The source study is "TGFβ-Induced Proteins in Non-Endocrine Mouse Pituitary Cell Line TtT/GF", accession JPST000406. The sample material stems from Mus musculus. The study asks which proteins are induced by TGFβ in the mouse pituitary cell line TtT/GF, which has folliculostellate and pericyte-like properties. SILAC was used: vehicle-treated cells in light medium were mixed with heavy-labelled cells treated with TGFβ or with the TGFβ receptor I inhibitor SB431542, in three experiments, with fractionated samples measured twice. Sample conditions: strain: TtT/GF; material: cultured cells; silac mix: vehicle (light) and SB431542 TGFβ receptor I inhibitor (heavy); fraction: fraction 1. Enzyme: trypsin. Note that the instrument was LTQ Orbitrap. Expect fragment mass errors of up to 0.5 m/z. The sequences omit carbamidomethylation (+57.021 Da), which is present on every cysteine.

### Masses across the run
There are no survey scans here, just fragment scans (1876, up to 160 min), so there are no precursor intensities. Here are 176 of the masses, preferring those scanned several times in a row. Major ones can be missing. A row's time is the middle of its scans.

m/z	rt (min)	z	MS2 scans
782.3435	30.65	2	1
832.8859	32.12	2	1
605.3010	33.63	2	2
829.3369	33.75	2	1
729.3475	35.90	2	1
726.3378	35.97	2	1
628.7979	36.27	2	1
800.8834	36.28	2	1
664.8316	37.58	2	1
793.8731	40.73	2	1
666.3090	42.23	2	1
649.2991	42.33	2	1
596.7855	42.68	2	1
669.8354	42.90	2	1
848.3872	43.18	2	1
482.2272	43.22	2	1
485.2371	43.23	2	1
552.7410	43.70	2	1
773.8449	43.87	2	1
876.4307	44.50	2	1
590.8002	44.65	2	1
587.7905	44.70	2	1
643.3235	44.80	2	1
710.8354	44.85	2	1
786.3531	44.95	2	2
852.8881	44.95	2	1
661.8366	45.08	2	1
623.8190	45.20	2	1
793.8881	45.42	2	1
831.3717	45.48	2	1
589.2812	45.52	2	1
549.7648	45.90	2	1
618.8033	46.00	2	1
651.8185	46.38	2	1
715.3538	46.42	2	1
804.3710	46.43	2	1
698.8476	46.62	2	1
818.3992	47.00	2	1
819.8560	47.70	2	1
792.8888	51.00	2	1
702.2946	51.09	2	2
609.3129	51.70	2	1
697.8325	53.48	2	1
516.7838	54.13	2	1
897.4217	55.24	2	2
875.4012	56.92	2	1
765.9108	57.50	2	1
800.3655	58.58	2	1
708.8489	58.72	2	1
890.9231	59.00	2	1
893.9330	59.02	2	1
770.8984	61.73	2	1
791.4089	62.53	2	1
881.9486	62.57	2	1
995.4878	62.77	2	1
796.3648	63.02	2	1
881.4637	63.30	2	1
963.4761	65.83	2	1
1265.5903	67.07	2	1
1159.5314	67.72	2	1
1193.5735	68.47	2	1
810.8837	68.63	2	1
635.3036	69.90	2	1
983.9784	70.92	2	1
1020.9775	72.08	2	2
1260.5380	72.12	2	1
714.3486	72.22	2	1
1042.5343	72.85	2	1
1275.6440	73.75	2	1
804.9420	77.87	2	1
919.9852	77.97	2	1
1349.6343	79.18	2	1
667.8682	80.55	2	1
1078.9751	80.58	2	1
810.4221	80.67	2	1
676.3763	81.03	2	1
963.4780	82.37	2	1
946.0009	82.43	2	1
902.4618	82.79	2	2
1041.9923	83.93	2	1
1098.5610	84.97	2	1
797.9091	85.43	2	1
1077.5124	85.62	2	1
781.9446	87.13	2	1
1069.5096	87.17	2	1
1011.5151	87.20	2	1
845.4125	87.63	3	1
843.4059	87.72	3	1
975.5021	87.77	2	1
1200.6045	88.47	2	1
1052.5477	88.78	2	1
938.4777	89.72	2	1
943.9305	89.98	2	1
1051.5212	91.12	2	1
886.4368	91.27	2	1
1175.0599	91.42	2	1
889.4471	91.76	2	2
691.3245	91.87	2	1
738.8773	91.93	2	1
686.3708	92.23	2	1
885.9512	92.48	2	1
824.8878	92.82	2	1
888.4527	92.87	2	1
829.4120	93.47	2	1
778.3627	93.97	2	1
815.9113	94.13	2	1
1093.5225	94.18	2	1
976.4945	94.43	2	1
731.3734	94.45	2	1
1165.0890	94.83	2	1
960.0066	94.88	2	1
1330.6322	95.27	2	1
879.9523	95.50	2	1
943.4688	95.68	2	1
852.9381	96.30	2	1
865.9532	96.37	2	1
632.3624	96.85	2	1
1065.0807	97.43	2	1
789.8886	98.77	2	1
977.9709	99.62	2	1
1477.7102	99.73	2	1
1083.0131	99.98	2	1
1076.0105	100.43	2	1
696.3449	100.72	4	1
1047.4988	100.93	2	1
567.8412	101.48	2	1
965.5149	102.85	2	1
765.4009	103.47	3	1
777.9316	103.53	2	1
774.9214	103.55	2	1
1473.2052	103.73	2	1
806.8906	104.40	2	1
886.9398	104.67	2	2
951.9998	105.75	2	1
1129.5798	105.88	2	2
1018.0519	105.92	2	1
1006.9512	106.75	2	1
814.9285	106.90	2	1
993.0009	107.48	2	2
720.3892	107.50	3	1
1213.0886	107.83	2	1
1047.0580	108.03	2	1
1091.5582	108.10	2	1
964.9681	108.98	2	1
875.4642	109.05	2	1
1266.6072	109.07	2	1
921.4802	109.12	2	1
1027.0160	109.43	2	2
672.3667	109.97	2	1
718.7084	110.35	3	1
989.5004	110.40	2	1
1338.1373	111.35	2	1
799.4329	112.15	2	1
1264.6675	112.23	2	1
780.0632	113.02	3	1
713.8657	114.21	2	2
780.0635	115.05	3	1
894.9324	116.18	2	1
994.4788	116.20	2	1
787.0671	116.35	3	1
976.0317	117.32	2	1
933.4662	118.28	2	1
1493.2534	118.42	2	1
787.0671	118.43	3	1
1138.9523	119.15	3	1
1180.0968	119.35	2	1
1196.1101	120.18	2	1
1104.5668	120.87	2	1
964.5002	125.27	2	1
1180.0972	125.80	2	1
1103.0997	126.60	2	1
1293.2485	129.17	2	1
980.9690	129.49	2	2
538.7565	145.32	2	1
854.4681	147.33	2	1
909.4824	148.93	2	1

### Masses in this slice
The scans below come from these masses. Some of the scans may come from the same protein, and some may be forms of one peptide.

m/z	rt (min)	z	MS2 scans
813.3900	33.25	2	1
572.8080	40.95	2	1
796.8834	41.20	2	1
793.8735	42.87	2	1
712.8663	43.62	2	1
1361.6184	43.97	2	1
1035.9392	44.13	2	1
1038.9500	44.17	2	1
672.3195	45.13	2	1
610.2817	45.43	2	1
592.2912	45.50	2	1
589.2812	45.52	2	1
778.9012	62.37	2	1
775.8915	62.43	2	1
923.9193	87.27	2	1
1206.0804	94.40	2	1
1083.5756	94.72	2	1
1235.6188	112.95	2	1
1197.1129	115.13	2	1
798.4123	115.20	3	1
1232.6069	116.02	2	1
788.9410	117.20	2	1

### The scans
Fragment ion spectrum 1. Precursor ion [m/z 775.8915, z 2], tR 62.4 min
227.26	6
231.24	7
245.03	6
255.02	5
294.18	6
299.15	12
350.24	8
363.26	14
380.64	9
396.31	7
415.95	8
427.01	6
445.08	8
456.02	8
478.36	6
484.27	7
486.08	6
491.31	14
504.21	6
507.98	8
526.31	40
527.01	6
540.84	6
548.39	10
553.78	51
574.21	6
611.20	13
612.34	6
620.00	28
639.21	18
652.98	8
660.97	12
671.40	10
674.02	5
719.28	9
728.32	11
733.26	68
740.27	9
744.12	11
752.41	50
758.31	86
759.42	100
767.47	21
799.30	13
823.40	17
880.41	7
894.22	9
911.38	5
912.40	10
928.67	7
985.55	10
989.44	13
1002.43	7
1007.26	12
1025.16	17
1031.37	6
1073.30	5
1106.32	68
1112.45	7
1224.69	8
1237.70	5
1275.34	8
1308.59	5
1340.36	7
Peptide: ELSDPEGAIIYTSR
Confidence: high
Close rivals: none
Source protein: Phosphoribosylformylglycinamidine synthase (Pfas, Q5SUR0)
Matched peaks:
mz,ion
1106.32,y(10)
553.78,y(10)++
752.41,y(6)
526.31,y(4)
639.21,y(5)
823.40,y(7)
363.26,y(3)
799.30,b(8)
611.20,y(11)++
728.32,b(7)
912.40,b(9)
671.40,b(6)
894.22,b(9)-H2O
445.08,b(4)
880.41,y(8)
427.01,b(4)-H2O
245.03,y(2)-NH3
1308.59,y(12)

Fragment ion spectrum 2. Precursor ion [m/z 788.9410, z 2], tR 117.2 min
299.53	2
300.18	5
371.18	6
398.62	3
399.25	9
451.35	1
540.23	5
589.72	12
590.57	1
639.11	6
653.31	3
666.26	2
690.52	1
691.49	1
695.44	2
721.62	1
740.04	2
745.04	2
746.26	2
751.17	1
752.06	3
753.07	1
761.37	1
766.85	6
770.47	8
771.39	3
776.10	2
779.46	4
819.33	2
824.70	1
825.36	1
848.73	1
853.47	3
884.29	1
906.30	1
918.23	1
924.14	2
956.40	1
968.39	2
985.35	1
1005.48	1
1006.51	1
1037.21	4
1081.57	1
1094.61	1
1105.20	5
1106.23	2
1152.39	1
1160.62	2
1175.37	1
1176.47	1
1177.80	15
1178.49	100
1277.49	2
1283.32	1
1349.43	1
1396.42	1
Peptide: GELVPLDTVLDMLR(+6)
Confidence: high
Close rivals: none
Source protein: Adenylate kinase isoenzyme 1 (Ak1, Q9R0Y5)
Matched peaks:
mz,ion
1178.49,y(10)
589.72,y(10)++
399.25,b(4)
371.18,a(4)
300.18,b(3)
540.23,y(4)
653.31,y(5)
853.47,y(7)

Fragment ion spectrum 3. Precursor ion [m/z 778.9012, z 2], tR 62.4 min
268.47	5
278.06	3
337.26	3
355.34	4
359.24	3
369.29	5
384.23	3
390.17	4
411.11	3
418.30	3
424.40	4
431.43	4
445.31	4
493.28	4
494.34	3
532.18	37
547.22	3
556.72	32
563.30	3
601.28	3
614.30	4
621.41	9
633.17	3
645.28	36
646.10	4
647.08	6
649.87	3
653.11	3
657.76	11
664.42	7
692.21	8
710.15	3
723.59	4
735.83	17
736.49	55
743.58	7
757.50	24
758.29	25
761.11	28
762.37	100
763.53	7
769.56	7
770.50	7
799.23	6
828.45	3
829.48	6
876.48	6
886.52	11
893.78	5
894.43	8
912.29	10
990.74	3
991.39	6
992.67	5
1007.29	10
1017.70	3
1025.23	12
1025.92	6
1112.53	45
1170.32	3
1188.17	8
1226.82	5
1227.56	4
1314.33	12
Relative to scan 1, the neutral mass is about 6.02 Da heavier. Recurring here: scan 1's b(8) and b(9). Moved by the same mass: that scan's y(4) to 532.18, y(5) to 645.28, y(6) to 758.29, y(7) to 829.48, y(8) to 886.52.
Peptide: ELSDPEGAIIYTSR(+6)
Confidence: high
Close rivals: none
Source protein: Phosphoribosylformylglycinamidine synthase (Pfas, Q5SUR0)
Matched peaks:
mz,ion
1112.53,y(10)
532.18,y(4)
645.28,y(5)
556.72,y(10)++
758.29,y(6)
1025.23,b(10)
657.76,y(12)++
886.52,y(8)
912.29,b(9)
1007.29,b(10)-H2O
894.43,b(9)-H2O
799.23,b(8)
829.48,y(7)
614.30,y(11)++
1227.56,y(11)
646.10,y(5) M+1
710.15,b(7)-H2O
653.11,b(6)-H2O

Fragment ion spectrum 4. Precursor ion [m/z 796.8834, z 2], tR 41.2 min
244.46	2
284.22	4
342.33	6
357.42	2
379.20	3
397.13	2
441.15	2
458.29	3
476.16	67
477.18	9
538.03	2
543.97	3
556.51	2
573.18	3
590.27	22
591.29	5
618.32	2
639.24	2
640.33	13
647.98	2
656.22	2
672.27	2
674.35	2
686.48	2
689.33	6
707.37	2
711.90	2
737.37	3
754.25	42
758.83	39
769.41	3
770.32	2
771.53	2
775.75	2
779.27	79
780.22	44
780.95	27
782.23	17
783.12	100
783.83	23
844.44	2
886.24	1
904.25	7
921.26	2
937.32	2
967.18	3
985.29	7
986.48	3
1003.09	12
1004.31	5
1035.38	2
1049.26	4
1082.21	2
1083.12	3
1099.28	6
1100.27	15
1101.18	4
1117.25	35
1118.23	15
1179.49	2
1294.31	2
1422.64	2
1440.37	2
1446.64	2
Peptide: AVEDEQMTVNPPEK(+6)
Confidence: high
Close rivals: none
Source protein: Nestin (Nes, Q6P5H2)
Matched peaks:
mz,ion
476.16,y(4)
1117.25,b(10)
590.27,y(5)
1100.27,b(10)-NH3
1118.23,b(10) M+1
477.18,y(4) M+1
985.29,b(9)-H2O
904.25,b(8)
689.33,y(6)
1099.28,b(10)-H2O
591.29,y(5) M+1
1101.18,b(10)-NH3 M+1
379.20,y(3)
543.97,b(5)
986.48,b(9)-H2O M+1
458.29,y(4)-H2O
573.18,y(5)-NH3
886.24,b(8)-H2O

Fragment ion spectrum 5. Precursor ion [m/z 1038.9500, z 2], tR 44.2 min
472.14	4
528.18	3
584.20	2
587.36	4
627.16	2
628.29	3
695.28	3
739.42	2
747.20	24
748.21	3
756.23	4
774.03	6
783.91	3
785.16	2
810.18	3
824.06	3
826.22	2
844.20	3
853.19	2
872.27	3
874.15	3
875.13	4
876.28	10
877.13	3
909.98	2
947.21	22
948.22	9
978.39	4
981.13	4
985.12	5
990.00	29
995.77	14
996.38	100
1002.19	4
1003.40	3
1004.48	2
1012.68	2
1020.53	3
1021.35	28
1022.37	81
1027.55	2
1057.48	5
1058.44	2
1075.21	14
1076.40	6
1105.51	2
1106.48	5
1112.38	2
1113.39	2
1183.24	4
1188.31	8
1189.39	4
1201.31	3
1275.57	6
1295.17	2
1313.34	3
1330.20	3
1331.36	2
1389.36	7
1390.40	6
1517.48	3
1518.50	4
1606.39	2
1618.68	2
Peptide: EAEETQNSLQAECDQYR(+6)
Confidence: high
Close rivals: none
Source protein: Ribosome-binding protein 1 (Rrbp1, Q99PL5)
Matched peaks:
mz,ion
747.20,y(5)
947.21,y(7)
1075.21,y(8)
876.28,y(6)
948.22,y(7) M+1
1188.31,y(9)
1389.36,y(11)
1076.40,y(8) M+1
1390.40,y(11) M+1
1275.57,y(10)
472.14,y(3)
1183.24,b(11)-H2O
1002.19,b(9)
1189.39,y(9) M+1
877.13,y(6) M+1
872.27,b(8)-NH3
1201.31,b(11)
1517.48,y(12)
695.28,y(11)++
748.21,y(5) M+1
1313.34,b(12)-NH3
1112.38,b(10)-H2O
1618.68,y(13)

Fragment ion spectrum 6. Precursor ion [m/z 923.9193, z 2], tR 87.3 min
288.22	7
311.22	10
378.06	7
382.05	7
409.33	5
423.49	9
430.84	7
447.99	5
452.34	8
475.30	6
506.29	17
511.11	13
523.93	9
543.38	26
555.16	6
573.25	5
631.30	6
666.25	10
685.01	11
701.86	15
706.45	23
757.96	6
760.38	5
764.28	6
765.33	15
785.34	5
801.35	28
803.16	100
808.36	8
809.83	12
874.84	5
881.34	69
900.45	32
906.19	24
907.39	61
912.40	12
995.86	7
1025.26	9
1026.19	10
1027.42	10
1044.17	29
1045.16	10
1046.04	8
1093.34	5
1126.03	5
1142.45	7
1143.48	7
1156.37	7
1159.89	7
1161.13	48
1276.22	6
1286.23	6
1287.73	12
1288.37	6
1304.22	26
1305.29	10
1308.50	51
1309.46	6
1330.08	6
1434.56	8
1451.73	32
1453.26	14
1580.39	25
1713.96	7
Peptide: IDFYFDENPYFENK(+6)
Confidence: high
Close rivals: none
Source protein: Protein SET (Set, Q9EQU5)
Matched peaks:
mz,ion
803.16,y(6)
1308.50,y(10)
1161.13,y(9)
1451.73,b(11)
1044.17,b(8)
801.35,b(6)
543.38,y(4)
1304.22,b(10)
1580.39,b(12)
706.45,y(5)
511.11,a(4)
809.83,y(12)++
912.40,b(7)-H2O
1026.19,b(8)-H2O
1305.29,b(10) M+1
1045.16,b(8) M+1
523.93,y(8)++
1434.56,b(11)-NH3
1143.48,y(9)-H2O
378.06,y(3)-H2O
1309.46,y(10) M+1
1286.23,b(10)-H2O
785.34,y(6)-H2O

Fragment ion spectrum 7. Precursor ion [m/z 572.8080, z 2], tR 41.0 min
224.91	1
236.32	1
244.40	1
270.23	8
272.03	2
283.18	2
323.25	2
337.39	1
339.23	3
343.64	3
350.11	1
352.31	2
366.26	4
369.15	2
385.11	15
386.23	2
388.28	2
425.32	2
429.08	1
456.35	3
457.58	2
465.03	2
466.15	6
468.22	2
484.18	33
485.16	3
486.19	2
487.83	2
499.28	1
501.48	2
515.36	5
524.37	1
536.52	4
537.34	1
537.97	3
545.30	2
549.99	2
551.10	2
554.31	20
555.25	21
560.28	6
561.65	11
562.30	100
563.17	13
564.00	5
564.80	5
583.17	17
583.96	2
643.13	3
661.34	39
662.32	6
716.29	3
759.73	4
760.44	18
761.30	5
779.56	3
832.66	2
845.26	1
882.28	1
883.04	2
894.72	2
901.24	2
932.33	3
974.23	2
Peptide: DPGDVVPVGQR(+6)
Confidence: high
Close rivals: none
Source protein: Integral membrane protein 2B (Itm2b, O89051)
Matched peaks:
mz,ion
562.30,y(5)
661.34,y(6)
484.18,b(5)
555.25,a(6)
760.44,y(7)
583.17,b(6)
385.11,b(4)
563.17,y(5) M+1
466.15,b(5)-H2O
515.36,y(10)++
366.26,y(3)
485.16,b(5) M+1
386.23,b(4) M+1

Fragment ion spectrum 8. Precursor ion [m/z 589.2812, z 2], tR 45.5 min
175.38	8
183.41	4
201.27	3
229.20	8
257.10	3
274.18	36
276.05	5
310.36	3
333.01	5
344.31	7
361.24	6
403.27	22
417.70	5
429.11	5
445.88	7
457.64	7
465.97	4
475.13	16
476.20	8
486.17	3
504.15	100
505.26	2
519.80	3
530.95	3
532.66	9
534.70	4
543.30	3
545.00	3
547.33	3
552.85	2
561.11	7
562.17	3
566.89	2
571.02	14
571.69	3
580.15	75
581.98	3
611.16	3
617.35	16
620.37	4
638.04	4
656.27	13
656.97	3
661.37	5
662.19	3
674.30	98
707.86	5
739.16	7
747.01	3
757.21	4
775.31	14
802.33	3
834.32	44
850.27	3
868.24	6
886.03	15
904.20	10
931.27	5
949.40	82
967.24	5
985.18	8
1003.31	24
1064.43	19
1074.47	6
Peptide: LDDCGLTEVR
Confidence: high
Close rivals: none
Source protein: Ribonuclease inhibitor (Rnh1, Q91VI7)
Matched peaks:
mz,ion
504.15,b(4) or y(4)
674.30,y(6) or b(6)
949.40,y(8)
580.15,precursor-H2O++
834.32,y(7)
274.18,y(2)
1003.31,b(9)
403.27,y(3)
1064.43,y(9)
475.13,y(8)++
617.35,y(5)
775.31,b(7)
656.27,b(6)-H2O or y(6)-H2O
904.20,b(8)
532.66,y(9)++
229.20,b(2)
175.38,y(1)
344.31,b(3)
561.11,b(5)
417.70,y(7)++
757.21,b(7)-H2O
257.10,y(2)-NH3
543.30,b(5)-H2O
562.17,b(5) M+1

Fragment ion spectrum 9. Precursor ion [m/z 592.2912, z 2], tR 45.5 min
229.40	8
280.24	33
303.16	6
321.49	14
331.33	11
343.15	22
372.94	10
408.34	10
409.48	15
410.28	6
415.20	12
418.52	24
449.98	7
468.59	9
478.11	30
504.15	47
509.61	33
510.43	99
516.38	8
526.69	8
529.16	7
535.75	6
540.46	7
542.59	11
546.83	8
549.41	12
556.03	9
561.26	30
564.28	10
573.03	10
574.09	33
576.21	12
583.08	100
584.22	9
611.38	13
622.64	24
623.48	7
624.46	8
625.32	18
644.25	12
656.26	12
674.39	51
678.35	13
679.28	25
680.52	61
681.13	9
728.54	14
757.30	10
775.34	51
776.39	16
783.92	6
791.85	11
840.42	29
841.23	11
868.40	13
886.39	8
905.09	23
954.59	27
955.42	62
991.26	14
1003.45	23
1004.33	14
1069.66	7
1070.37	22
Compared with scan 8, this peptide measures about 6.02 Da heavier. Shared peaks include scan 8's b(5), b(7) and b(9). Shifted by that mass, divided by the ion's charge: scan 8's y(2) to 280.24, y(3) to 409.48, y(7) to 840.42, y(8) to 955.42, y(8)++ to 478.11.
Peptide: LDDCGLTEVR(+6)
Confidence: high
Close rivals: none
Source protein: Ribonuclease inhibitor (Rnh1, Q91VI7)
Matched peaks:
mz,ion
583.08,precursor-H2O++
510.43,y(4)
955.42,y(8)
680.52,y(6)
775.34,b(7)
674.39,b(6)
504.15,b(4)
280.24,y(2)
561.26,b(5)
478.11,y(8)++
840.42,y(7)
1003.45,b(9)
1070.37,y(9)
776.39,b(7) M+1
409.48,y(3)
1004.33,b(9) M+1
656.26,b(6)-H2O
841.23,y(7) M+1
757.30,b(7)-H2O
886.39,b(8)-H2O
526.69,y(9)-H2O++
535.75,y(9)++
303.16,y(5)-H2O++

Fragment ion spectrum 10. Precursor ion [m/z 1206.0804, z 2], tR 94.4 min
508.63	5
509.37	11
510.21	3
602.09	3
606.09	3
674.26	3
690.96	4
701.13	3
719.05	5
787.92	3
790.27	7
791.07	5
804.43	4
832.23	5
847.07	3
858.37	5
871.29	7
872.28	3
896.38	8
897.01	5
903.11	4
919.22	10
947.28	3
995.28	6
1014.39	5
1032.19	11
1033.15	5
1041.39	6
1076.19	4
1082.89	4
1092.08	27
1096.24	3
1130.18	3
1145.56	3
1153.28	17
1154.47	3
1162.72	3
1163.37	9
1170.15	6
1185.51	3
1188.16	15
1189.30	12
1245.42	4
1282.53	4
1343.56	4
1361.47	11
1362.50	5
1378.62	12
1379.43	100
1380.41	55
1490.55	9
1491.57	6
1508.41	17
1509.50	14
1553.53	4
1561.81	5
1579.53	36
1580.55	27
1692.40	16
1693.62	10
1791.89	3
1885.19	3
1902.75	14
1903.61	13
Peptide: IDFEDVIAEPEGTHSFDGIWK(+6)
Confidence: high
Close rivals: none
Source protein: Caveolin-1 (Cav1, P49817)
Matched peaks:
mz,ion
1379.43,y(12)
1380.41,y(12) M+1
1579.53,y(14)
1580.55,y(14) M+1
1092.08,y(19)++
1508.41,y(13)
1153.28,y(10)
1692.40,y(15)
1509.50,y(13) M+1
1902.75,b(17)
1903.61,b(17) M+1
1361.47,y(12)-H2O
1032.19,b(9)
509.37,y(4)
1490.55,y(13)-H2O
896.38,y(16)++
790.27,y(14)++
995.28,y(8)
832.23,b(7)
1033.15,b(9) M+1
719.05,b(6)
858.37,y(7)
1014.39,b(9)-H2O
690.96,a(6)
903.11,b(8)
1553.53,b(14)
1282.53,y(11)
606.09,y(5)-H2O
1154.47,y(10) M+1
510.21,y(4) M+1
701.13,b(6)-H2O
1096.24,y(9)
602.09,b(5)-H2O

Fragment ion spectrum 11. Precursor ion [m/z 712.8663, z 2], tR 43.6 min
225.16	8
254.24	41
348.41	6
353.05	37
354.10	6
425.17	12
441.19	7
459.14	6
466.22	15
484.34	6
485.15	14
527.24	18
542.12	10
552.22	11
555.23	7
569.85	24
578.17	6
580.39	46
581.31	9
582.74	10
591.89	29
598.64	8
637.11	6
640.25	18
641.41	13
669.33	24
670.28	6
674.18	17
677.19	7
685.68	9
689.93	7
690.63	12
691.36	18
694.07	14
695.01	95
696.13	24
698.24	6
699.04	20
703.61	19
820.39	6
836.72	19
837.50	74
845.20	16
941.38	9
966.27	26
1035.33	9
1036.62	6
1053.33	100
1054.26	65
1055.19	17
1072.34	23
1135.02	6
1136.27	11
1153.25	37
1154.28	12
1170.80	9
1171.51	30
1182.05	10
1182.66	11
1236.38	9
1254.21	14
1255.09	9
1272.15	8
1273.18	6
Peptide: EIESEEQNLVTK(+6)
Confidence: high
Close rivals: none
Source protein: Delta(14)-sterol reductase LBR (Lbr, Q3U9G9)
Matched peaks:
mz,ion
1053.33,y(9)
837.50,y(7)
1054.26,y(9) M+1
580.39,y(5)
254.24,y(2)
353.05,y(3)
1171.51,b(10)
591.89,y(10)++
966.27,y(8)
1072.34,b(9)
699.04,b(6)-H2O
703.61,precursor-H2O++
527.24,y(9)++
691.36,y(6)-NH3
845.20,b(7)
466.22,y(4)
1182.66,y(10)
1035.33,y(9)-H2O
941.38,b(8)-H2O
581.31,y(5) M+1
225.16,b(2)-H2O
441.19,b(4)-H2O
459.14,b(4)
820.39,y(7)-NH3

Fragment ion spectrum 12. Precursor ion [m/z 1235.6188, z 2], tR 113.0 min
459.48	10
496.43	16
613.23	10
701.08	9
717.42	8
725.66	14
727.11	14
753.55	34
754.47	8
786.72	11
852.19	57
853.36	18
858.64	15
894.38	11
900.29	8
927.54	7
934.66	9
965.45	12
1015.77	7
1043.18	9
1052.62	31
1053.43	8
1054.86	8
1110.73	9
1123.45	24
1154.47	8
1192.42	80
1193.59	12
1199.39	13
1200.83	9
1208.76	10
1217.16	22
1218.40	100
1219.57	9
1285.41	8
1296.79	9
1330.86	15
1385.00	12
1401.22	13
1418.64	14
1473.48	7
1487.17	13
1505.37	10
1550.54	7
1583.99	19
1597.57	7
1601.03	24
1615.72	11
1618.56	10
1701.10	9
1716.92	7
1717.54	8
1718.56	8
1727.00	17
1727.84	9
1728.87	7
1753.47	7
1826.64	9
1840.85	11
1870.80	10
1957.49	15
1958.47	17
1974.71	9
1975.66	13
Peptide: QAADMILLDDNFASIVTGVEEGR(+6)
Confidence: high
Close rivals: none
Source protein: Sodium/potassium-transporting ATPase subunit alpha-1 (Atp1a1, Q8VDN2) (or a close relative)
Matched peaks:
mz,ion
852.19,y(8)
753.55,y(7)
1052.62,y(10)
1123.45,y(11)
853.36,y(8) M+1
496.43,y(4)
1418.64,b(13)
1975.66,b(19) M+1
965.45,y(9)
1840.85,y(17)
613.23,b(6)-NH3
1618.56,b(15)
1974.71,b(19)
1043.18,y(19)++
754.47,y(7) M+1
1053.43,y(10) M+1
1597.57,y(15)-NH3

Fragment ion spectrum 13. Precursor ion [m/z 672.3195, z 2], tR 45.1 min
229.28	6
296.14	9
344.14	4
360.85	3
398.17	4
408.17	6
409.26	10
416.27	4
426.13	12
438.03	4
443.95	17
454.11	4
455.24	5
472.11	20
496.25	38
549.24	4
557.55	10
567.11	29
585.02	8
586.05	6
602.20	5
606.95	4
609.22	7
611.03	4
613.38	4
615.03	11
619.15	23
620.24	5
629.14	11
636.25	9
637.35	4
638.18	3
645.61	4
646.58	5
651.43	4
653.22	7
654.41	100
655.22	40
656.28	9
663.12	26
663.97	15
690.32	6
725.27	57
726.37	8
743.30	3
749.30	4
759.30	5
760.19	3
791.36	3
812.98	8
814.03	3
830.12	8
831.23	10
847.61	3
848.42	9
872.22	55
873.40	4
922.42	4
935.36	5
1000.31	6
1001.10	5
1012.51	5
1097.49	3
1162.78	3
Peptide: DNNQFASASLDR(+6)
Confidence: high
Close rivals: none
Source protein: Coatomer subunit beta' (Copb2, O55029)
Matched peaks:
mz,ion
654.41,y(6)
725.27,y(7)
872.22,y(8)
655.22,y(6) M+1
496.25,y(4)
567.11,y(5)
663.12,precursor-H2O++
619.15,b(5)
472.11,b(4)
443.95,a(4)
615.03,y(11)++
831.23,b(8)-NH3
409.26,y(3)
848.42,b(8)
296.14,y(2)
636.25,y(6)-H2O
726.37,y(7) M+1
690.32,b(6)
455.24,b(4)-NH3
759.30,b(7)-H2O
935.36,b(9)
620.24,b(5) M+1
602.20,b(5)-NH3
873.40,y(8) M+1
344.14,b(3)
454.11,b(4)-H2O
749.30,a(7)
1097.49,y(10)-NH3

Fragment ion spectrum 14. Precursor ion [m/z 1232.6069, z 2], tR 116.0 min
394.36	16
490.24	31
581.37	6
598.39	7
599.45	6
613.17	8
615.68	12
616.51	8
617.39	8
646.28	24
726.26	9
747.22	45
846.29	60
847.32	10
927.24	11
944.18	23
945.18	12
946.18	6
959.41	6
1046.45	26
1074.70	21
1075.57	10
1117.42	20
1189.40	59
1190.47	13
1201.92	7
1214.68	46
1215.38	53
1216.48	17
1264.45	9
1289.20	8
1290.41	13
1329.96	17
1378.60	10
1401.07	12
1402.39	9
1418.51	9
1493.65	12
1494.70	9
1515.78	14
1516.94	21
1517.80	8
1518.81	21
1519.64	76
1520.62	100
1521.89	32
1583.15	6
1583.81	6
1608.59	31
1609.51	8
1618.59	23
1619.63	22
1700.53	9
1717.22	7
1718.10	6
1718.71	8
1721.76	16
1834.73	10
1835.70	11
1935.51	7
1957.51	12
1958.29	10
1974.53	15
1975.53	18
Compared with scan 12, this peptide measures about 6.02 Da lighter. Recurring here: that scan's b(13) and b(15). Moved by the same mass: that scan's y(4) to 490.24, y(7) to 747.22, y(8) to 846.29, y(9) to 959.41, y(10) to 1046.45.
Peptide: QAADMILLDDNFASIVTGVEEGR
Confidence: high
Close rivals: none
Source protein: Sodium/potassium-transporting ATPase subunit alpha-1 (Atp1a1, Q8VDN2) (or a close relative)
Matched peaks:
mz,ion
846.29,y(8)
747.22,y(7)
490.24,y(4)
1608.59,y(15)
1046.45,y(10)
646.28,y(6)
1618.59,b(15)
1619.63,b(15) M+1
1117.42,y(11)
1721.76,y(16)
1493.65,y(14)
1835.70,y(17) M+1
1834.73,y(17)
847.32,y(8) M+1
1378.60,y(13)
726.26,b(7)-NH3
1418.51,b(13)
1494.70,y(14) M+1
1264.45,y(12)
613.17,b(6)-NH3
1609.51,y(15) M+1
959.41,y(9)

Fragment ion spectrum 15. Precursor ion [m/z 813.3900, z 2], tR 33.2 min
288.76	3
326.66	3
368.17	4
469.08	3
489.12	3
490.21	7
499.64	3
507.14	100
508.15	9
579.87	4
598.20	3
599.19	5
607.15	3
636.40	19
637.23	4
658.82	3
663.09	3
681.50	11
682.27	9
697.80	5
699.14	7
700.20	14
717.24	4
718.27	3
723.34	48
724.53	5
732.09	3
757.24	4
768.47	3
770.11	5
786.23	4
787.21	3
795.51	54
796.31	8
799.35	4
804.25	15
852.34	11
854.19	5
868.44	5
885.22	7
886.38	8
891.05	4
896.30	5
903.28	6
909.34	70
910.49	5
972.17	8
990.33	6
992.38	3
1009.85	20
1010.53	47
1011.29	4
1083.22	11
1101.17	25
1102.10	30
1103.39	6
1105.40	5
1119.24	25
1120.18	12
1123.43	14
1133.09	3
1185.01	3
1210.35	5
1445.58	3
Peptide: VDNSSLTGESEPQTR(+6)
Confidence: high
Close rivals: none
Source protein: Sodium/potassium-transporting ATPase subunit alpha-1 (Atp1a1, Q8VDN2) (or a close relative)
Matched peaks:
mz,ion
507.14,y(4)
909.34,y(8)
723.34,y(6)
1010.53,y(9)
1119.24,b(11)
636.40,y(5)
804.25,precursor-H2O++
1123.43,y(10)
700.20,b(7)-NH3
1120.18,b(11) M+1
852.34,y(7)
508.15,y(4) M+1
972.17,b(10)-H2O
886.38,b(9)-NH3
699.14,b(7)-H2O
885.22,b(9)-H2O
490.21,y(4)-NH3
903.28,b(9)
990.33,b(10)
724.53,y(6) M+1
910.49,y(8) M+1
599.19,b(6)-NH3
1105.40,y(10)-H2O
717.24,b(7)
757.24,b(8)-NH3
637.23,y(5) M+1
1445.58,b(14)
489.12,y(4)-H2O
598.20,b(6)-H2O
992.38,y(9)-H2O

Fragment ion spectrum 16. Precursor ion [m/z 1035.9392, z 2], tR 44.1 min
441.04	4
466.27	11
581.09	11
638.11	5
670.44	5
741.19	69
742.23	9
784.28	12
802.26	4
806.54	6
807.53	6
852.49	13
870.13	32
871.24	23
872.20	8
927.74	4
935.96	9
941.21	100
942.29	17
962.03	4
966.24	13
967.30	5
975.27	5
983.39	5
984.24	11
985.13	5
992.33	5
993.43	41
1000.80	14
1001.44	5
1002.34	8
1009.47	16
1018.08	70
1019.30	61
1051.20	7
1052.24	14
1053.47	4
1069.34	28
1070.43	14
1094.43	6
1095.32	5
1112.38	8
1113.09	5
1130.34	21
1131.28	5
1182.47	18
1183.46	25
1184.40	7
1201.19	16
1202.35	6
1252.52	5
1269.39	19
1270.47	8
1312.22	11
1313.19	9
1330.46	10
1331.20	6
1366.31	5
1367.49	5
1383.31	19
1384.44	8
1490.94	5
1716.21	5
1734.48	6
Against scan 5, the neutral mass is about 6.02 Da lighter. The peaks in common include that scan's b(9) and b(11). Moved by the same mass: scan 5's y(3) to 466.27, y(5) to 741.19, y(6) to 870.13, y(7) to 941.21, y(8) to 1069.34.
Peptide: EAEETQNSLQAECDQYR
Confidence: high
Close rivals: none
Source protein: Ribosome-binding protein 1 (Rrbp1, Q99PL5)
Matched peaks:
mz,ion
941.21,y(7)
741.19,y(5)
870.13,y(6)
1069.34,y(8)
1183.46,b(11)-H2O
1130.34,b(10)
1383.31,y(11)
1269.39,y(10)
1182.47,y(9)
942.29,y(7) M+1
1201.19,b(11)
1052.24,y(8)-NH3
1070.43,y(8) M+1
784.28,b(7)-H2O
984.24,b(9)-H2O
466.27,y(3)
581.09,y(4)
1330.46,b(12)
742.23,y(5) M+1
935.96,y(15)++
1270.47,y(10) M+1
1112.38,b(10)-H2O
1384.44,y(11) M+1
1002.34,b(9)
1051.20,y(8)-H2O
1202.35,b(11) M+1
1131.28,b(10) M+1
1252.52,y(10)-NH3
1366.31,y(11)-NH3
802.26,b(7)
441.04,b(4)-H2O

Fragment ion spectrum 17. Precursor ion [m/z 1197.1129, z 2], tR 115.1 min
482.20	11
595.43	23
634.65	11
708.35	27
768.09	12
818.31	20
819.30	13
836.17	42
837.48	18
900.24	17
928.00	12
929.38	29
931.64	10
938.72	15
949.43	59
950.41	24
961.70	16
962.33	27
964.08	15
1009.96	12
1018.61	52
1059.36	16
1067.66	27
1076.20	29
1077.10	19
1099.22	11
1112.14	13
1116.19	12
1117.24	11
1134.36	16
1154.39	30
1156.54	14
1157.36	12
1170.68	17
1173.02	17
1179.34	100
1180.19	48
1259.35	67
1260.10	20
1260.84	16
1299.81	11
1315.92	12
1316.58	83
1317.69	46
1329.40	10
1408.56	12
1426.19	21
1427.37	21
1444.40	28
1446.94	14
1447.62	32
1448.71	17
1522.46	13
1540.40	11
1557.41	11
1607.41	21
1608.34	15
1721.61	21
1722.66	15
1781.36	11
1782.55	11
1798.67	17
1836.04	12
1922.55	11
Peptide: ELDLSNNCMGGPGVLQLLESLK(+6)
Confidence: high
Close rivals: none
Source protein: Ribonuclease inhibitor (Rnh1, Q91VI7)
Matched peaks:
mz,ion
1316.58,y(13)
1259.35,y(12)
949.43,y(8)
1018.61,y(19)++
1317.69,y(13) M+1
836.17,y(7)
1447.62,y(14)
1444.40,b(14)
708.35,y(6)
950.41,y(8) M+1
1607.41,y(15)
1721.61,y(16)
818.31,y(7)-H2O
1798.67,b(17)
1448.71,y(14) M+1
1134.36,b(10)
1059.36,b(9)-H2O
961.70,y(18)++
1722.66,y(16) M+1
1608.34,y(15) M+1
819.30,y(7)-H2O M+1
768.09,b(7)-H2O
928.00,b(8)-H2O
1116.19,b(10)-H2O
1922.55,y(18)
1540.40,b(15)-NH3
482.20,y(4)
1557.41,b(15)

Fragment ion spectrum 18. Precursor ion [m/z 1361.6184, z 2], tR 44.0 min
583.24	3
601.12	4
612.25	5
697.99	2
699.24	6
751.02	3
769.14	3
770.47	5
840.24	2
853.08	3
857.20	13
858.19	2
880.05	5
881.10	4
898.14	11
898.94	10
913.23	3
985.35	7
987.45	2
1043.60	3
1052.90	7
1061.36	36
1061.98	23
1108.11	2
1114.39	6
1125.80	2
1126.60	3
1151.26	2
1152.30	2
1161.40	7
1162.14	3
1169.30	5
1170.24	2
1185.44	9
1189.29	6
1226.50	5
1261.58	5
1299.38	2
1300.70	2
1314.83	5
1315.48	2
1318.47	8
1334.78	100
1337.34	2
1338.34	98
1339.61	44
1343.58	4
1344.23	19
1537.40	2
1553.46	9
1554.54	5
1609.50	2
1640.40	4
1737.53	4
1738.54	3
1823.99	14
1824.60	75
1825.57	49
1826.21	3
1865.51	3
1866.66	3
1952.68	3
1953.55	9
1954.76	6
Peptide: EAAEAEPAEPSSPAAEAEGASASSTSSPK(+6)
Confidence: high
Close rivals: none
Source protein: Myristoylated alanine-rich C-kinase substrate (Marcks, P26645)
Matched peaks:
mz,ion
1824.60,y(20)
1825.57,y(20) M+1
1061.36,y(23)++
857.20,y(9)
898.14,b(9)
1953.55,y(21)
1553.46,y(17)
1185.44,y(13)
985.35,y(11)
1161.40,y(25)++
1114.39,y(12)
699.24,y(7)
612.25,y(6)
770.47,y(8)
1261.58,y(27)++
1169.30,b(12)
880.05,b(9)-H2O
1554.54,y(17) M+1
1737.53,b(18)
601.12,b(6)
1866.66,b(20) M+1
769.14,b(8)
1738.54,b(18) M+1
751.02,b(8)-H2O
1952.68,b(21)
583.24,b(6)-H2O
1865.51,b(20)
1170.24,b(12) M+1
858.19,y(9) M+1
1151.26,b(12)-H2O
1537.40,b(16)
1337.34,b(14)
840.24,y(9)-NH3

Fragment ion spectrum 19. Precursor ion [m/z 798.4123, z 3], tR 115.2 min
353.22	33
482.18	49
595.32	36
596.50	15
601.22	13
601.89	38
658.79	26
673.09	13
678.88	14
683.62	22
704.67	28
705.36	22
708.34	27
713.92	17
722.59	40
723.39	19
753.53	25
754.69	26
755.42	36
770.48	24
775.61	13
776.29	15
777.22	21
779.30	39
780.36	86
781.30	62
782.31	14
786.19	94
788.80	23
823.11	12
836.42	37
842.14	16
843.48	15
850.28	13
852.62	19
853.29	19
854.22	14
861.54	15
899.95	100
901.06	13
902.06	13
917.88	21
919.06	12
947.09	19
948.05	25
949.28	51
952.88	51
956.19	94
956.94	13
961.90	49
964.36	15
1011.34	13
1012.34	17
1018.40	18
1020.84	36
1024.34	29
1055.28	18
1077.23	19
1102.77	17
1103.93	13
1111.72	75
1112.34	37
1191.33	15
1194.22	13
Same neutral mass as scan 17, in a different charge state and at about the same time. Recurring here: scan 17's y(4), y(6), y(7), y(18)++ and y(19)++.
Peptide: ELDLSNNCMGGPGVLQLLESLK(+6)
Confidence: high
Close rivals: none
Source protein: Ribonuclease inhibitor (Rnh1, Q91VI7)
Matched peaks:
mz,ion
899.95,b(17)++
786.19,b(7)
956.19,b(18)++
482.18,y(4)
961.90,y(18)++
722.59,b(14)++
779.30,b(15)++
601.89,y(11)++
836.42,y(7)
1020.84,b(19)++
595.32,y(5)
353.22,y(3)
708.34,y(6)
658.79,y(13)++
770.48,b(15)-H2O++
1018.40,y(19)++
713.92,b(14)-H2O++
596.50,y(5) M+1
1191.33,b(11)
843.48,b(16)++
861.54,y(16)++
673.09,b(13)++

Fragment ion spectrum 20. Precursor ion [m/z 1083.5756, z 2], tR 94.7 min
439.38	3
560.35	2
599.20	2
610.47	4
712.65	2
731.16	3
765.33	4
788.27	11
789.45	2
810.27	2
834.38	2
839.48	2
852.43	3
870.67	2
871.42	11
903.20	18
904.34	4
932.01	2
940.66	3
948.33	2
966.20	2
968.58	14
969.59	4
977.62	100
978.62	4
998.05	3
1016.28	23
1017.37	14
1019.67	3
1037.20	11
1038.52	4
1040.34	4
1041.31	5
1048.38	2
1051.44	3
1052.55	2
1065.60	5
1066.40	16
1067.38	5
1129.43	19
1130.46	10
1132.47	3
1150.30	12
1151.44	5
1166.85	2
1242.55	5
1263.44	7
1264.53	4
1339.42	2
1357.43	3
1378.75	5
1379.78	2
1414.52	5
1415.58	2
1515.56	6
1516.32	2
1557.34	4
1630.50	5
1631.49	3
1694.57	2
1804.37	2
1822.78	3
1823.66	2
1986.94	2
Peptide: LVPLLDTGDIIIDGGNSEYR(+6)
Confidence: high
Close rivals: none
Source protein: 6-phosphogluconate dehydrogenase, decarboxylating (Pgd, Q9DCD0)
Matched peaks:
mz,ion
977.62,y(18)++
1016.28,y(9)
1129.43,y(10)
903.20,y(8)
968.58,y(18)-H2O++
1017.37,y(9) M+1
1150.30,b(11)
788.27,y(7)
1037.20,b(10)
1130.46,y(10) M+1
1263.44,b(12)
1515.56,y(14)
1242.55,y(11)
1414.52,y(13)
1378.75,b(13)
1630.50,y(15)
1151.44,b(11) M+1
1264.53,b(12) M+1
904.34,y(8) M+1
731.16,y(6)
1631.49,y(15) M+1
1822.78,b(18)
1132.47,b(11)-H2O
1357.43,y(12)
1415.58,y(13) M+1
789.45,y(7) M+1
1823.66,b(18) M+1
560.35,y(4)
1339.42,y(12)-H2O
1379.78,b(13) M+1

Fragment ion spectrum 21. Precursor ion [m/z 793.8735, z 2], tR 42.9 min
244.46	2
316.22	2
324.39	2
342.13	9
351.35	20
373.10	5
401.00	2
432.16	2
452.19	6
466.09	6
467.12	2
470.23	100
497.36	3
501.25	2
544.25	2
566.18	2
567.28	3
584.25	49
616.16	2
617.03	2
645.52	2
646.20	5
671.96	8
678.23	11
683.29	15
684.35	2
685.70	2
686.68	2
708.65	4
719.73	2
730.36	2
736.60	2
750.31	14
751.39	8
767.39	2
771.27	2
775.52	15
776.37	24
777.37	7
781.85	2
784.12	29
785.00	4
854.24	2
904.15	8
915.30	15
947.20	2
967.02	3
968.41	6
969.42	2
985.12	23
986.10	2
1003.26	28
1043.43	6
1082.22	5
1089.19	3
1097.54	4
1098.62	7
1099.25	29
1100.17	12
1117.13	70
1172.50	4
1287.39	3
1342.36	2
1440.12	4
Compared with scan 4, the neutral mass is about 6.02 Da lighter. Shared peaks include scan 4's b(8) and b(10). Shifted by that mass: scan 4's y(3) to 373.10, y(4) to 470.23, y(5) to 584.25, y(6) to 683.29.
Peptide: AVEDEQMTVNPPEK
Confidence: high
Close rivals: none
Source protein: Nestin (Nes, Q6P5H2)
Matched peaks:
mz,ion
470.23,y(4)
1117.13,b(10)
584.25,y(5)
1099.25,b(10)-H2O
784.12,y(7)
1003.26,b(9)
985.12,b(9)-H2O
915.30,y(8)
683.29,y(6)
1100.17,b(10)-H2O M+1
671.96,b(6)
904.15,b(8)
1043.43,y(9)
452.19,y(4)-H2O
373.10,y(3)
1172.50,y(10)
785.00,y(7) M+1
708.65,y(12)++
1287.39,y(11)
684.35,y(6) M+1
986.10,b(9)-H2O M+1

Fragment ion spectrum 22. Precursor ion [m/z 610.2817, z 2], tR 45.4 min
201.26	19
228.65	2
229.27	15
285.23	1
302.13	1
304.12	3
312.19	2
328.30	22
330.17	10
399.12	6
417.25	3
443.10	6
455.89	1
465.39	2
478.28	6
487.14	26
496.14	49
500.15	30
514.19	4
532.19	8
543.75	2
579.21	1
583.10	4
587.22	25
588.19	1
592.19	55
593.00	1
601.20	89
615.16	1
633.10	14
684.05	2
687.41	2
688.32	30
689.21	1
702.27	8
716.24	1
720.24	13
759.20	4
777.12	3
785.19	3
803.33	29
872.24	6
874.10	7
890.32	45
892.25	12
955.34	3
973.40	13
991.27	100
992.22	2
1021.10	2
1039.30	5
Peptide: DITSDTSGDFR(+6)
Confidence: high
Close rivals: none
Source protein: Annexin A1 (Anxa1, P10107)
Matched peaks:
mz,ion
991.27,y(9)
601.20,precursor-H2O++
496.14,y(9)++
890.32,y(8)
688.32,y(6)
500.15,y(4)
803.33,y(7)
487.14,y(9)-H2O++
587.22,y(5)
328.30,y(2)
633.10,b(6)
973.40,y(9)-H2O
720.24,b(7)
892.25,b(9)
330.17,b(3)
702.27,b(7)-H2O
532.19,b(5)
872.24,y(8)-H2O
399.12,b(4)-H2O
443.10,y(3)
1039.30,b(10)
514.19,b(5)-H2O
759.20,b(8)-H2O
777.12,b(8)
785.19,y(7)-H2O
417.25,b(4)
992.22,y(9) M+1
615.16,b(6)-H2O
588.19,y(5) M+1
302.13,a(3)
689.21,y(6) M+1

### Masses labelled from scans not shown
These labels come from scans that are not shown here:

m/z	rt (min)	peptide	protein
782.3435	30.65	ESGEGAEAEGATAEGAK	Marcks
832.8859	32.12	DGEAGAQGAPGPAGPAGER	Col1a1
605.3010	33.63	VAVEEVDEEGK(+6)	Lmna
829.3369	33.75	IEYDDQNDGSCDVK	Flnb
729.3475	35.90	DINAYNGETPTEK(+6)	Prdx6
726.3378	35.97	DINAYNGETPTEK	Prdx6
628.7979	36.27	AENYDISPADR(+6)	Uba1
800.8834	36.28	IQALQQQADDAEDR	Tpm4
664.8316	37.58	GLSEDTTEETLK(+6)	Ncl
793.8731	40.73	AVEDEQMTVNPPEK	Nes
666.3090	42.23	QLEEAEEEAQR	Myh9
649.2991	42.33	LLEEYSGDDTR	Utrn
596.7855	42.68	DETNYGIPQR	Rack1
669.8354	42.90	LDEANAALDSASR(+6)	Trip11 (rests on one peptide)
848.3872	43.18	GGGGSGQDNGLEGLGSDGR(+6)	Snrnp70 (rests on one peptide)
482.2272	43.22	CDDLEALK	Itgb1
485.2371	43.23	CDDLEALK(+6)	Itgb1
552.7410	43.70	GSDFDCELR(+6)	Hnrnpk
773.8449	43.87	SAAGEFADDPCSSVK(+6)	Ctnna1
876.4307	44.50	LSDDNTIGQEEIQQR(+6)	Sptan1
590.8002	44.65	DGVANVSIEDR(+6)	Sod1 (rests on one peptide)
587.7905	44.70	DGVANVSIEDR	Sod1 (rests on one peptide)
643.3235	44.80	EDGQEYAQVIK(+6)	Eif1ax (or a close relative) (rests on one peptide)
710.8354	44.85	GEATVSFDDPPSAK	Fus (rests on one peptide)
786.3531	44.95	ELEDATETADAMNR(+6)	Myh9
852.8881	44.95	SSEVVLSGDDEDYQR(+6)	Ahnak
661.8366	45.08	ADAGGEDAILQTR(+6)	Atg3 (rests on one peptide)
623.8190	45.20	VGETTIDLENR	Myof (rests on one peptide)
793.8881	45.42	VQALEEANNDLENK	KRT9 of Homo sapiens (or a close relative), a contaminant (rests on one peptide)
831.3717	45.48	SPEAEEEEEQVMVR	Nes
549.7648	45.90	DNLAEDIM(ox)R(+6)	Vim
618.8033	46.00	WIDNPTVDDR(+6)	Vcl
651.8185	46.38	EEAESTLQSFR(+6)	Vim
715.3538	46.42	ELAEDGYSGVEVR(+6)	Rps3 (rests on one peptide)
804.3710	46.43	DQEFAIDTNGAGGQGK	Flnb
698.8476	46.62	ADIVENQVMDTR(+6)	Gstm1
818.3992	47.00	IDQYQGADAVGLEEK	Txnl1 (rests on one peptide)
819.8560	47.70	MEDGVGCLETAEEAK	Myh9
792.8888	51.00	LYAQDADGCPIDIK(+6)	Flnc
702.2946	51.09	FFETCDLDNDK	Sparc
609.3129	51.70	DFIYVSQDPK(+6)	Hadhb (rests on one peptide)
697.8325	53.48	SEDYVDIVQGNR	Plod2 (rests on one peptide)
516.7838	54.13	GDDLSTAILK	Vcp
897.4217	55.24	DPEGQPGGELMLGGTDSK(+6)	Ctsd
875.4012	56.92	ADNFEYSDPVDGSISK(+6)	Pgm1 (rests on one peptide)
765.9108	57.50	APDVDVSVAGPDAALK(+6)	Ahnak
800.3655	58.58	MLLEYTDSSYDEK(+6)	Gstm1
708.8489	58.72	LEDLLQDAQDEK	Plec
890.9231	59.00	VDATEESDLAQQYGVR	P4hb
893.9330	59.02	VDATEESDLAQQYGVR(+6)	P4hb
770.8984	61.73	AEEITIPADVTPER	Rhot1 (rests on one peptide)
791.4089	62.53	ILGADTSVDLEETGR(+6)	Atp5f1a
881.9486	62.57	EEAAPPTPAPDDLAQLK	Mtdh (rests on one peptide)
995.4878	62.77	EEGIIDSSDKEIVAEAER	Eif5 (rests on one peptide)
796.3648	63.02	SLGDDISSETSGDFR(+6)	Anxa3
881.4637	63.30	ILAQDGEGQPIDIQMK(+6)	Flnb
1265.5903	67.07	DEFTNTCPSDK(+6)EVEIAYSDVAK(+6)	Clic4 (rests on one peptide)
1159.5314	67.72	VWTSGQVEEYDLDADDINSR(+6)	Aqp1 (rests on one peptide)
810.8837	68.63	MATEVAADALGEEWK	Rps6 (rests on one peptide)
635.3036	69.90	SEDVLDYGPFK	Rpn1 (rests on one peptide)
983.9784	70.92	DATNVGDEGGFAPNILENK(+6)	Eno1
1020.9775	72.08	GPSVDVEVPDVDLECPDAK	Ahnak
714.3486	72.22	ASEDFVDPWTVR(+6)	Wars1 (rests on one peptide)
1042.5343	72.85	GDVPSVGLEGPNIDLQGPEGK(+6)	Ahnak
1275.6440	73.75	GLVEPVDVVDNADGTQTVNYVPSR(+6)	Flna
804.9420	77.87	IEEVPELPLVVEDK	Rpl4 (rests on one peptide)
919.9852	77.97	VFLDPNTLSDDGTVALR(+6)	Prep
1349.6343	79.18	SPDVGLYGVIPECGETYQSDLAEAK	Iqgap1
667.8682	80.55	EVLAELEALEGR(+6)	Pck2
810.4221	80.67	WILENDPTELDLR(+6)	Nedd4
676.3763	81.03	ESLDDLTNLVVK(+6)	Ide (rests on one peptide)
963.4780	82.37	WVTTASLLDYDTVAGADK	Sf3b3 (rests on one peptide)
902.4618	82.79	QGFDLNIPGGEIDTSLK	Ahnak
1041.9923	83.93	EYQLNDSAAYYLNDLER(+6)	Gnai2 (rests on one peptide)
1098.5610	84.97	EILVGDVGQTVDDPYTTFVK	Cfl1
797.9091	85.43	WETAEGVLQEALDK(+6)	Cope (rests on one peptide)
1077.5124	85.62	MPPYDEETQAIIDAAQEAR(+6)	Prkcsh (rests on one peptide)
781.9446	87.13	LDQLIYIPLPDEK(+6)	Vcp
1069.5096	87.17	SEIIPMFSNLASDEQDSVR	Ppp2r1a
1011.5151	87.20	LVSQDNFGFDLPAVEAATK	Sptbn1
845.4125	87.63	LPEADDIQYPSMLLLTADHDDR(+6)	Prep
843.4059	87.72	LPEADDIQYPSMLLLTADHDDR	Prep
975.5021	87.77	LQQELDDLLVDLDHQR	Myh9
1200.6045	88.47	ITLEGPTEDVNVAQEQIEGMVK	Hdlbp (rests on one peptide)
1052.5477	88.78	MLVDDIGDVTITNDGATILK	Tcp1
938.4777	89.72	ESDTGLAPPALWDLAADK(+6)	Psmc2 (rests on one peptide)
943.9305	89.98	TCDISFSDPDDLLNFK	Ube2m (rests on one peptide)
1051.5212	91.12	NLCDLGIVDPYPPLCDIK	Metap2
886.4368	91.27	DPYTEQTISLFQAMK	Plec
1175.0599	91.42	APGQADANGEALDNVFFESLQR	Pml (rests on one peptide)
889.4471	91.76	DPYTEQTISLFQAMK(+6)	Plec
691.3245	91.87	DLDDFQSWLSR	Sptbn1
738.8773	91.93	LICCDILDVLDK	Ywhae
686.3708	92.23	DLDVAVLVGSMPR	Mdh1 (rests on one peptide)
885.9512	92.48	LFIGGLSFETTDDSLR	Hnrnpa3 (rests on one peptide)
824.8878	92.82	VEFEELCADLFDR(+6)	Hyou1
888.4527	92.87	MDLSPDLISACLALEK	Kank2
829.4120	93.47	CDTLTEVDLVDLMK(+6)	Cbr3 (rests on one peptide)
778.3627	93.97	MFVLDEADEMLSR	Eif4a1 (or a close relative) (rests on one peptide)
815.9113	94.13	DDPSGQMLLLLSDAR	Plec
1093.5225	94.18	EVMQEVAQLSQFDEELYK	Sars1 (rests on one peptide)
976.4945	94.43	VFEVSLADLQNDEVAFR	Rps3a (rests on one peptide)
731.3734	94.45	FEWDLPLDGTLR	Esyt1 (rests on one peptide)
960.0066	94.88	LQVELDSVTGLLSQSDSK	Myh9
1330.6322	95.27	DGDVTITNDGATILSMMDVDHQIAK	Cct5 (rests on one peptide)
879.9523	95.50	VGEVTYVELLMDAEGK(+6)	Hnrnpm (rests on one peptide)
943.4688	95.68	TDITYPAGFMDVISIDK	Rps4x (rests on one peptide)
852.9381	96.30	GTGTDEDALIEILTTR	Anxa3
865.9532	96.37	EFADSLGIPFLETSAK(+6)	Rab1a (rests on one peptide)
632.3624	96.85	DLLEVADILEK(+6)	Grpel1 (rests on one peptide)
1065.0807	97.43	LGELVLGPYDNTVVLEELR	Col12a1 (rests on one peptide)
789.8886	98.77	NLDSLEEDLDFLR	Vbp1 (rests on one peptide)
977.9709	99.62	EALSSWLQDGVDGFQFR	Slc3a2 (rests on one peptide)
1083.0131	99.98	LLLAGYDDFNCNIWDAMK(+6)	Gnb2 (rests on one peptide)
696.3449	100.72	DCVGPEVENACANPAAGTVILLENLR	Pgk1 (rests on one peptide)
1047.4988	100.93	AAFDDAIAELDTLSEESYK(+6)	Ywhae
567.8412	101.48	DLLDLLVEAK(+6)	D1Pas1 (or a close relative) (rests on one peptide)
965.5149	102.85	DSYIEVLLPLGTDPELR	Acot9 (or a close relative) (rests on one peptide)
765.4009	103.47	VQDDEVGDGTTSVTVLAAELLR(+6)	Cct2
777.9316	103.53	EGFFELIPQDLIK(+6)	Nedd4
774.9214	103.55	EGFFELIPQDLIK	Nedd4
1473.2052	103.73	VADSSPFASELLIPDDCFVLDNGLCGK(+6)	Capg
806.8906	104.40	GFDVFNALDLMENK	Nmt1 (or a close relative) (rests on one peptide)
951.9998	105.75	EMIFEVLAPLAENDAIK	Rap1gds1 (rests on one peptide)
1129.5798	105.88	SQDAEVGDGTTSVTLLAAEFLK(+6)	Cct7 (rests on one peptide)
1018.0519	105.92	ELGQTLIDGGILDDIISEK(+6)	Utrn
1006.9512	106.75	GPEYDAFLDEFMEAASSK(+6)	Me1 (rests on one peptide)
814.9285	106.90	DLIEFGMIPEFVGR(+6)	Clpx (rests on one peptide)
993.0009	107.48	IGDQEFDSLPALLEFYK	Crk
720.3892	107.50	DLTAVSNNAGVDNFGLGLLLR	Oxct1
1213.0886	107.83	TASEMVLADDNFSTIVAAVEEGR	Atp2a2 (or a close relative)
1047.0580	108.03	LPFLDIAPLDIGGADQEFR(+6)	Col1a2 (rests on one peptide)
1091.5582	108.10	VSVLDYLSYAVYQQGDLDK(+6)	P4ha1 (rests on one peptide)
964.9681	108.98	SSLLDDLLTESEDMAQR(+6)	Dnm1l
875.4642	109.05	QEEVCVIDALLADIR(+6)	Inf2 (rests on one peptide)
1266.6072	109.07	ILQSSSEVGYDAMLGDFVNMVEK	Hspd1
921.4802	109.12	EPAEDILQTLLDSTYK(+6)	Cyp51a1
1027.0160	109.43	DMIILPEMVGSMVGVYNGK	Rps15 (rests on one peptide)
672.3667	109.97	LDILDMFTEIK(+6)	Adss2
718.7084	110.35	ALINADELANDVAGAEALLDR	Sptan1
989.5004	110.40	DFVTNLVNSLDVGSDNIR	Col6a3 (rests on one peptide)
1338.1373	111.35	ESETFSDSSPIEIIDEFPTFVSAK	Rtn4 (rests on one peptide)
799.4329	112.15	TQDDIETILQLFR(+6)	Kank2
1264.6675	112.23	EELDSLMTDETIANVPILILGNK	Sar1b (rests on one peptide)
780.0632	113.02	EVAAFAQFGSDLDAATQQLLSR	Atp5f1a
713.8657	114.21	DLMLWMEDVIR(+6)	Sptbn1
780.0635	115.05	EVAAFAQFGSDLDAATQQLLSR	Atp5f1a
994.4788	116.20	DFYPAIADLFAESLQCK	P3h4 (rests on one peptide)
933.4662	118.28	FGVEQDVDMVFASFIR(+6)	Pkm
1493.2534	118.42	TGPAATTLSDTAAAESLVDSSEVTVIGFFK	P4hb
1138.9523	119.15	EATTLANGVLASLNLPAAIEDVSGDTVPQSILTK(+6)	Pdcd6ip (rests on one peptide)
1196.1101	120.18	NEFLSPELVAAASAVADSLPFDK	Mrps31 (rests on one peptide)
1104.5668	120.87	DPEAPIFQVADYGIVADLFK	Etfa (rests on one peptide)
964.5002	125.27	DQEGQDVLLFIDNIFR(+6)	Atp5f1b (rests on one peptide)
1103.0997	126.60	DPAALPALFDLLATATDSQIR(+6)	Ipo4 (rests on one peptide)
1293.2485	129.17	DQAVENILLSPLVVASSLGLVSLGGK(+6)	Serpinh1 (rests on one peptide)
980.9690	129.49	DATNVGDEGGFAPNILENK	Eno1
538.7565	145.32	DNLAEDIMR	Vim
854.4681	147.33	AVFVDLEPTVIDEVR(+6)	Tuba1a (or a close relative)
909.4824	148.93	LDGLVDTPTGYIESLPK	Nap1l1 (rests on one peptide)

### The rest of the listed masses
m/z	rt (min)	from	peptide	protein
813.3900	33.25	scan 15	VDNSSLTGESEPQTR(+6)	Atp1a1 (or a close relative)
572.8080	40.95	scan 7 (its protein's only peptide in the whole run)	DPGDVVPVGQR(+6)	Itm2b (rests on one peptide)
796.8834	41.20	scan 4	AVEDEQMTVNPPEK(+6)	Nes
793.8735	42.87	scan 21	AVEDEQMTVNPPEK	Nes
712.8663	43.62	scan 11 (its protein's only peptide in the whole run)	EIESEEQNLVTK(+6)	Lbr (rests on one peptide)
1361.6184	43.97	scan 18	EAAEAEPAEPSSPAAEAEGASASSTSSPK(+6)	Marcks
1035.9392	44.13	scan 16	EAEETQNSLQAECDQYR	Rrbp1
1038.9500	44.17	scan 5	EAEETQNSLQAECDQYR(+6)	Rrbp1
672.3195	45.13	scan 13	DNNQFASASLDR(+6)	Copb2
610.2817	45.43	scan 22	DITSDTSGDFR(+6)	Anxa1
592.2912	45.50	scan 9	LDDCGLTEVR(+6)	Rnh1
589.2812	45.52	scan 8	LDDCGLTEVR	Rnh1
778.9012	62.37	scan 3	ELSDPEGAIIYTSR(+6)	Pfas
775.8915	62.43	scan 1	ELSDPEGAIIYTSR	Pfas
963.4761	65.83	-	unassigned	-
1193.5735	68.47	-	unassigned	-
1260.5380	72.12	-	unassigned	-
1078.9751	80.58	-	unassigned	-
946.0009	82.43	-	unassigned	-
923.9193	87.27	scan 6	IDFYFDENPYFENK(+6)	Set
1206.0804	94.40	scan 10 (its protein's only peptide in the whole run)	IDFEDVIAEPEGTHSFDGIWK(+6)	Cav1 (rests on one peptide)
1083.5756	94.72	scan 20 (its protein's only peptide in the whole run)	LVPLLDTGDIIIDGGNSEYR(+6)	Pgd (rests on one peptide)
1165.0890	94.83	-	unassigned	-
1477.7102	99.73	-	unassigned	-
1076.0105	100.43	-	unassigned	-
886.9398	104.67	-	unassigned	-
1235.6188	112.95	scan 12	QAADMILLDDNFASIVTGVEEGR(+6)	Atp1a1 (or a close relative)
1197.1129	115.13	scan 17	ELDLSNNCMGGPGVLQLLESLK(+6)	Rnh1
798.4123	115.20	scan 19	ELDLSNNCMGGPGVLQLLESLK(+6)	Rnh1
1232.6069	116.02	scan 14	QAADMILLDDNFASIVTGVEEGR	Atp1a1 (or a close relative)
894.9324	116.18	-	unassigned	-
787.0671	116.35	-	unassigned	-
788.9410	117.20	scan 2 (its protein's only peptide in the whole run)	GELVPLDTVLDMLR(+6)	Ak1 (rests on one peptide)
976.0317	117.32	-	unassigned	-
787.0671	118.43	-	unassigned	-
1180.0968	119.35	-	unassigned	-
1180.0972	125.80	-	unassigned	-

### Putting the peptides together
- Scans 8, 9, 17 and 19: 2 peptides of Ribonuclease inhibitor (Rnh1, Q91VI7). These scans cover residues 30-39 and 397-418 of its 456 residues.
- Scans 12, 14 and 15: 2 peptides of Sodium/potassium-transporting ATPase subunit alpha-1 (Atp1a1, Q8VDN2). These scans cover residues 213-227 and 744-766 of its 1023 residues. Each could also come from a close relative.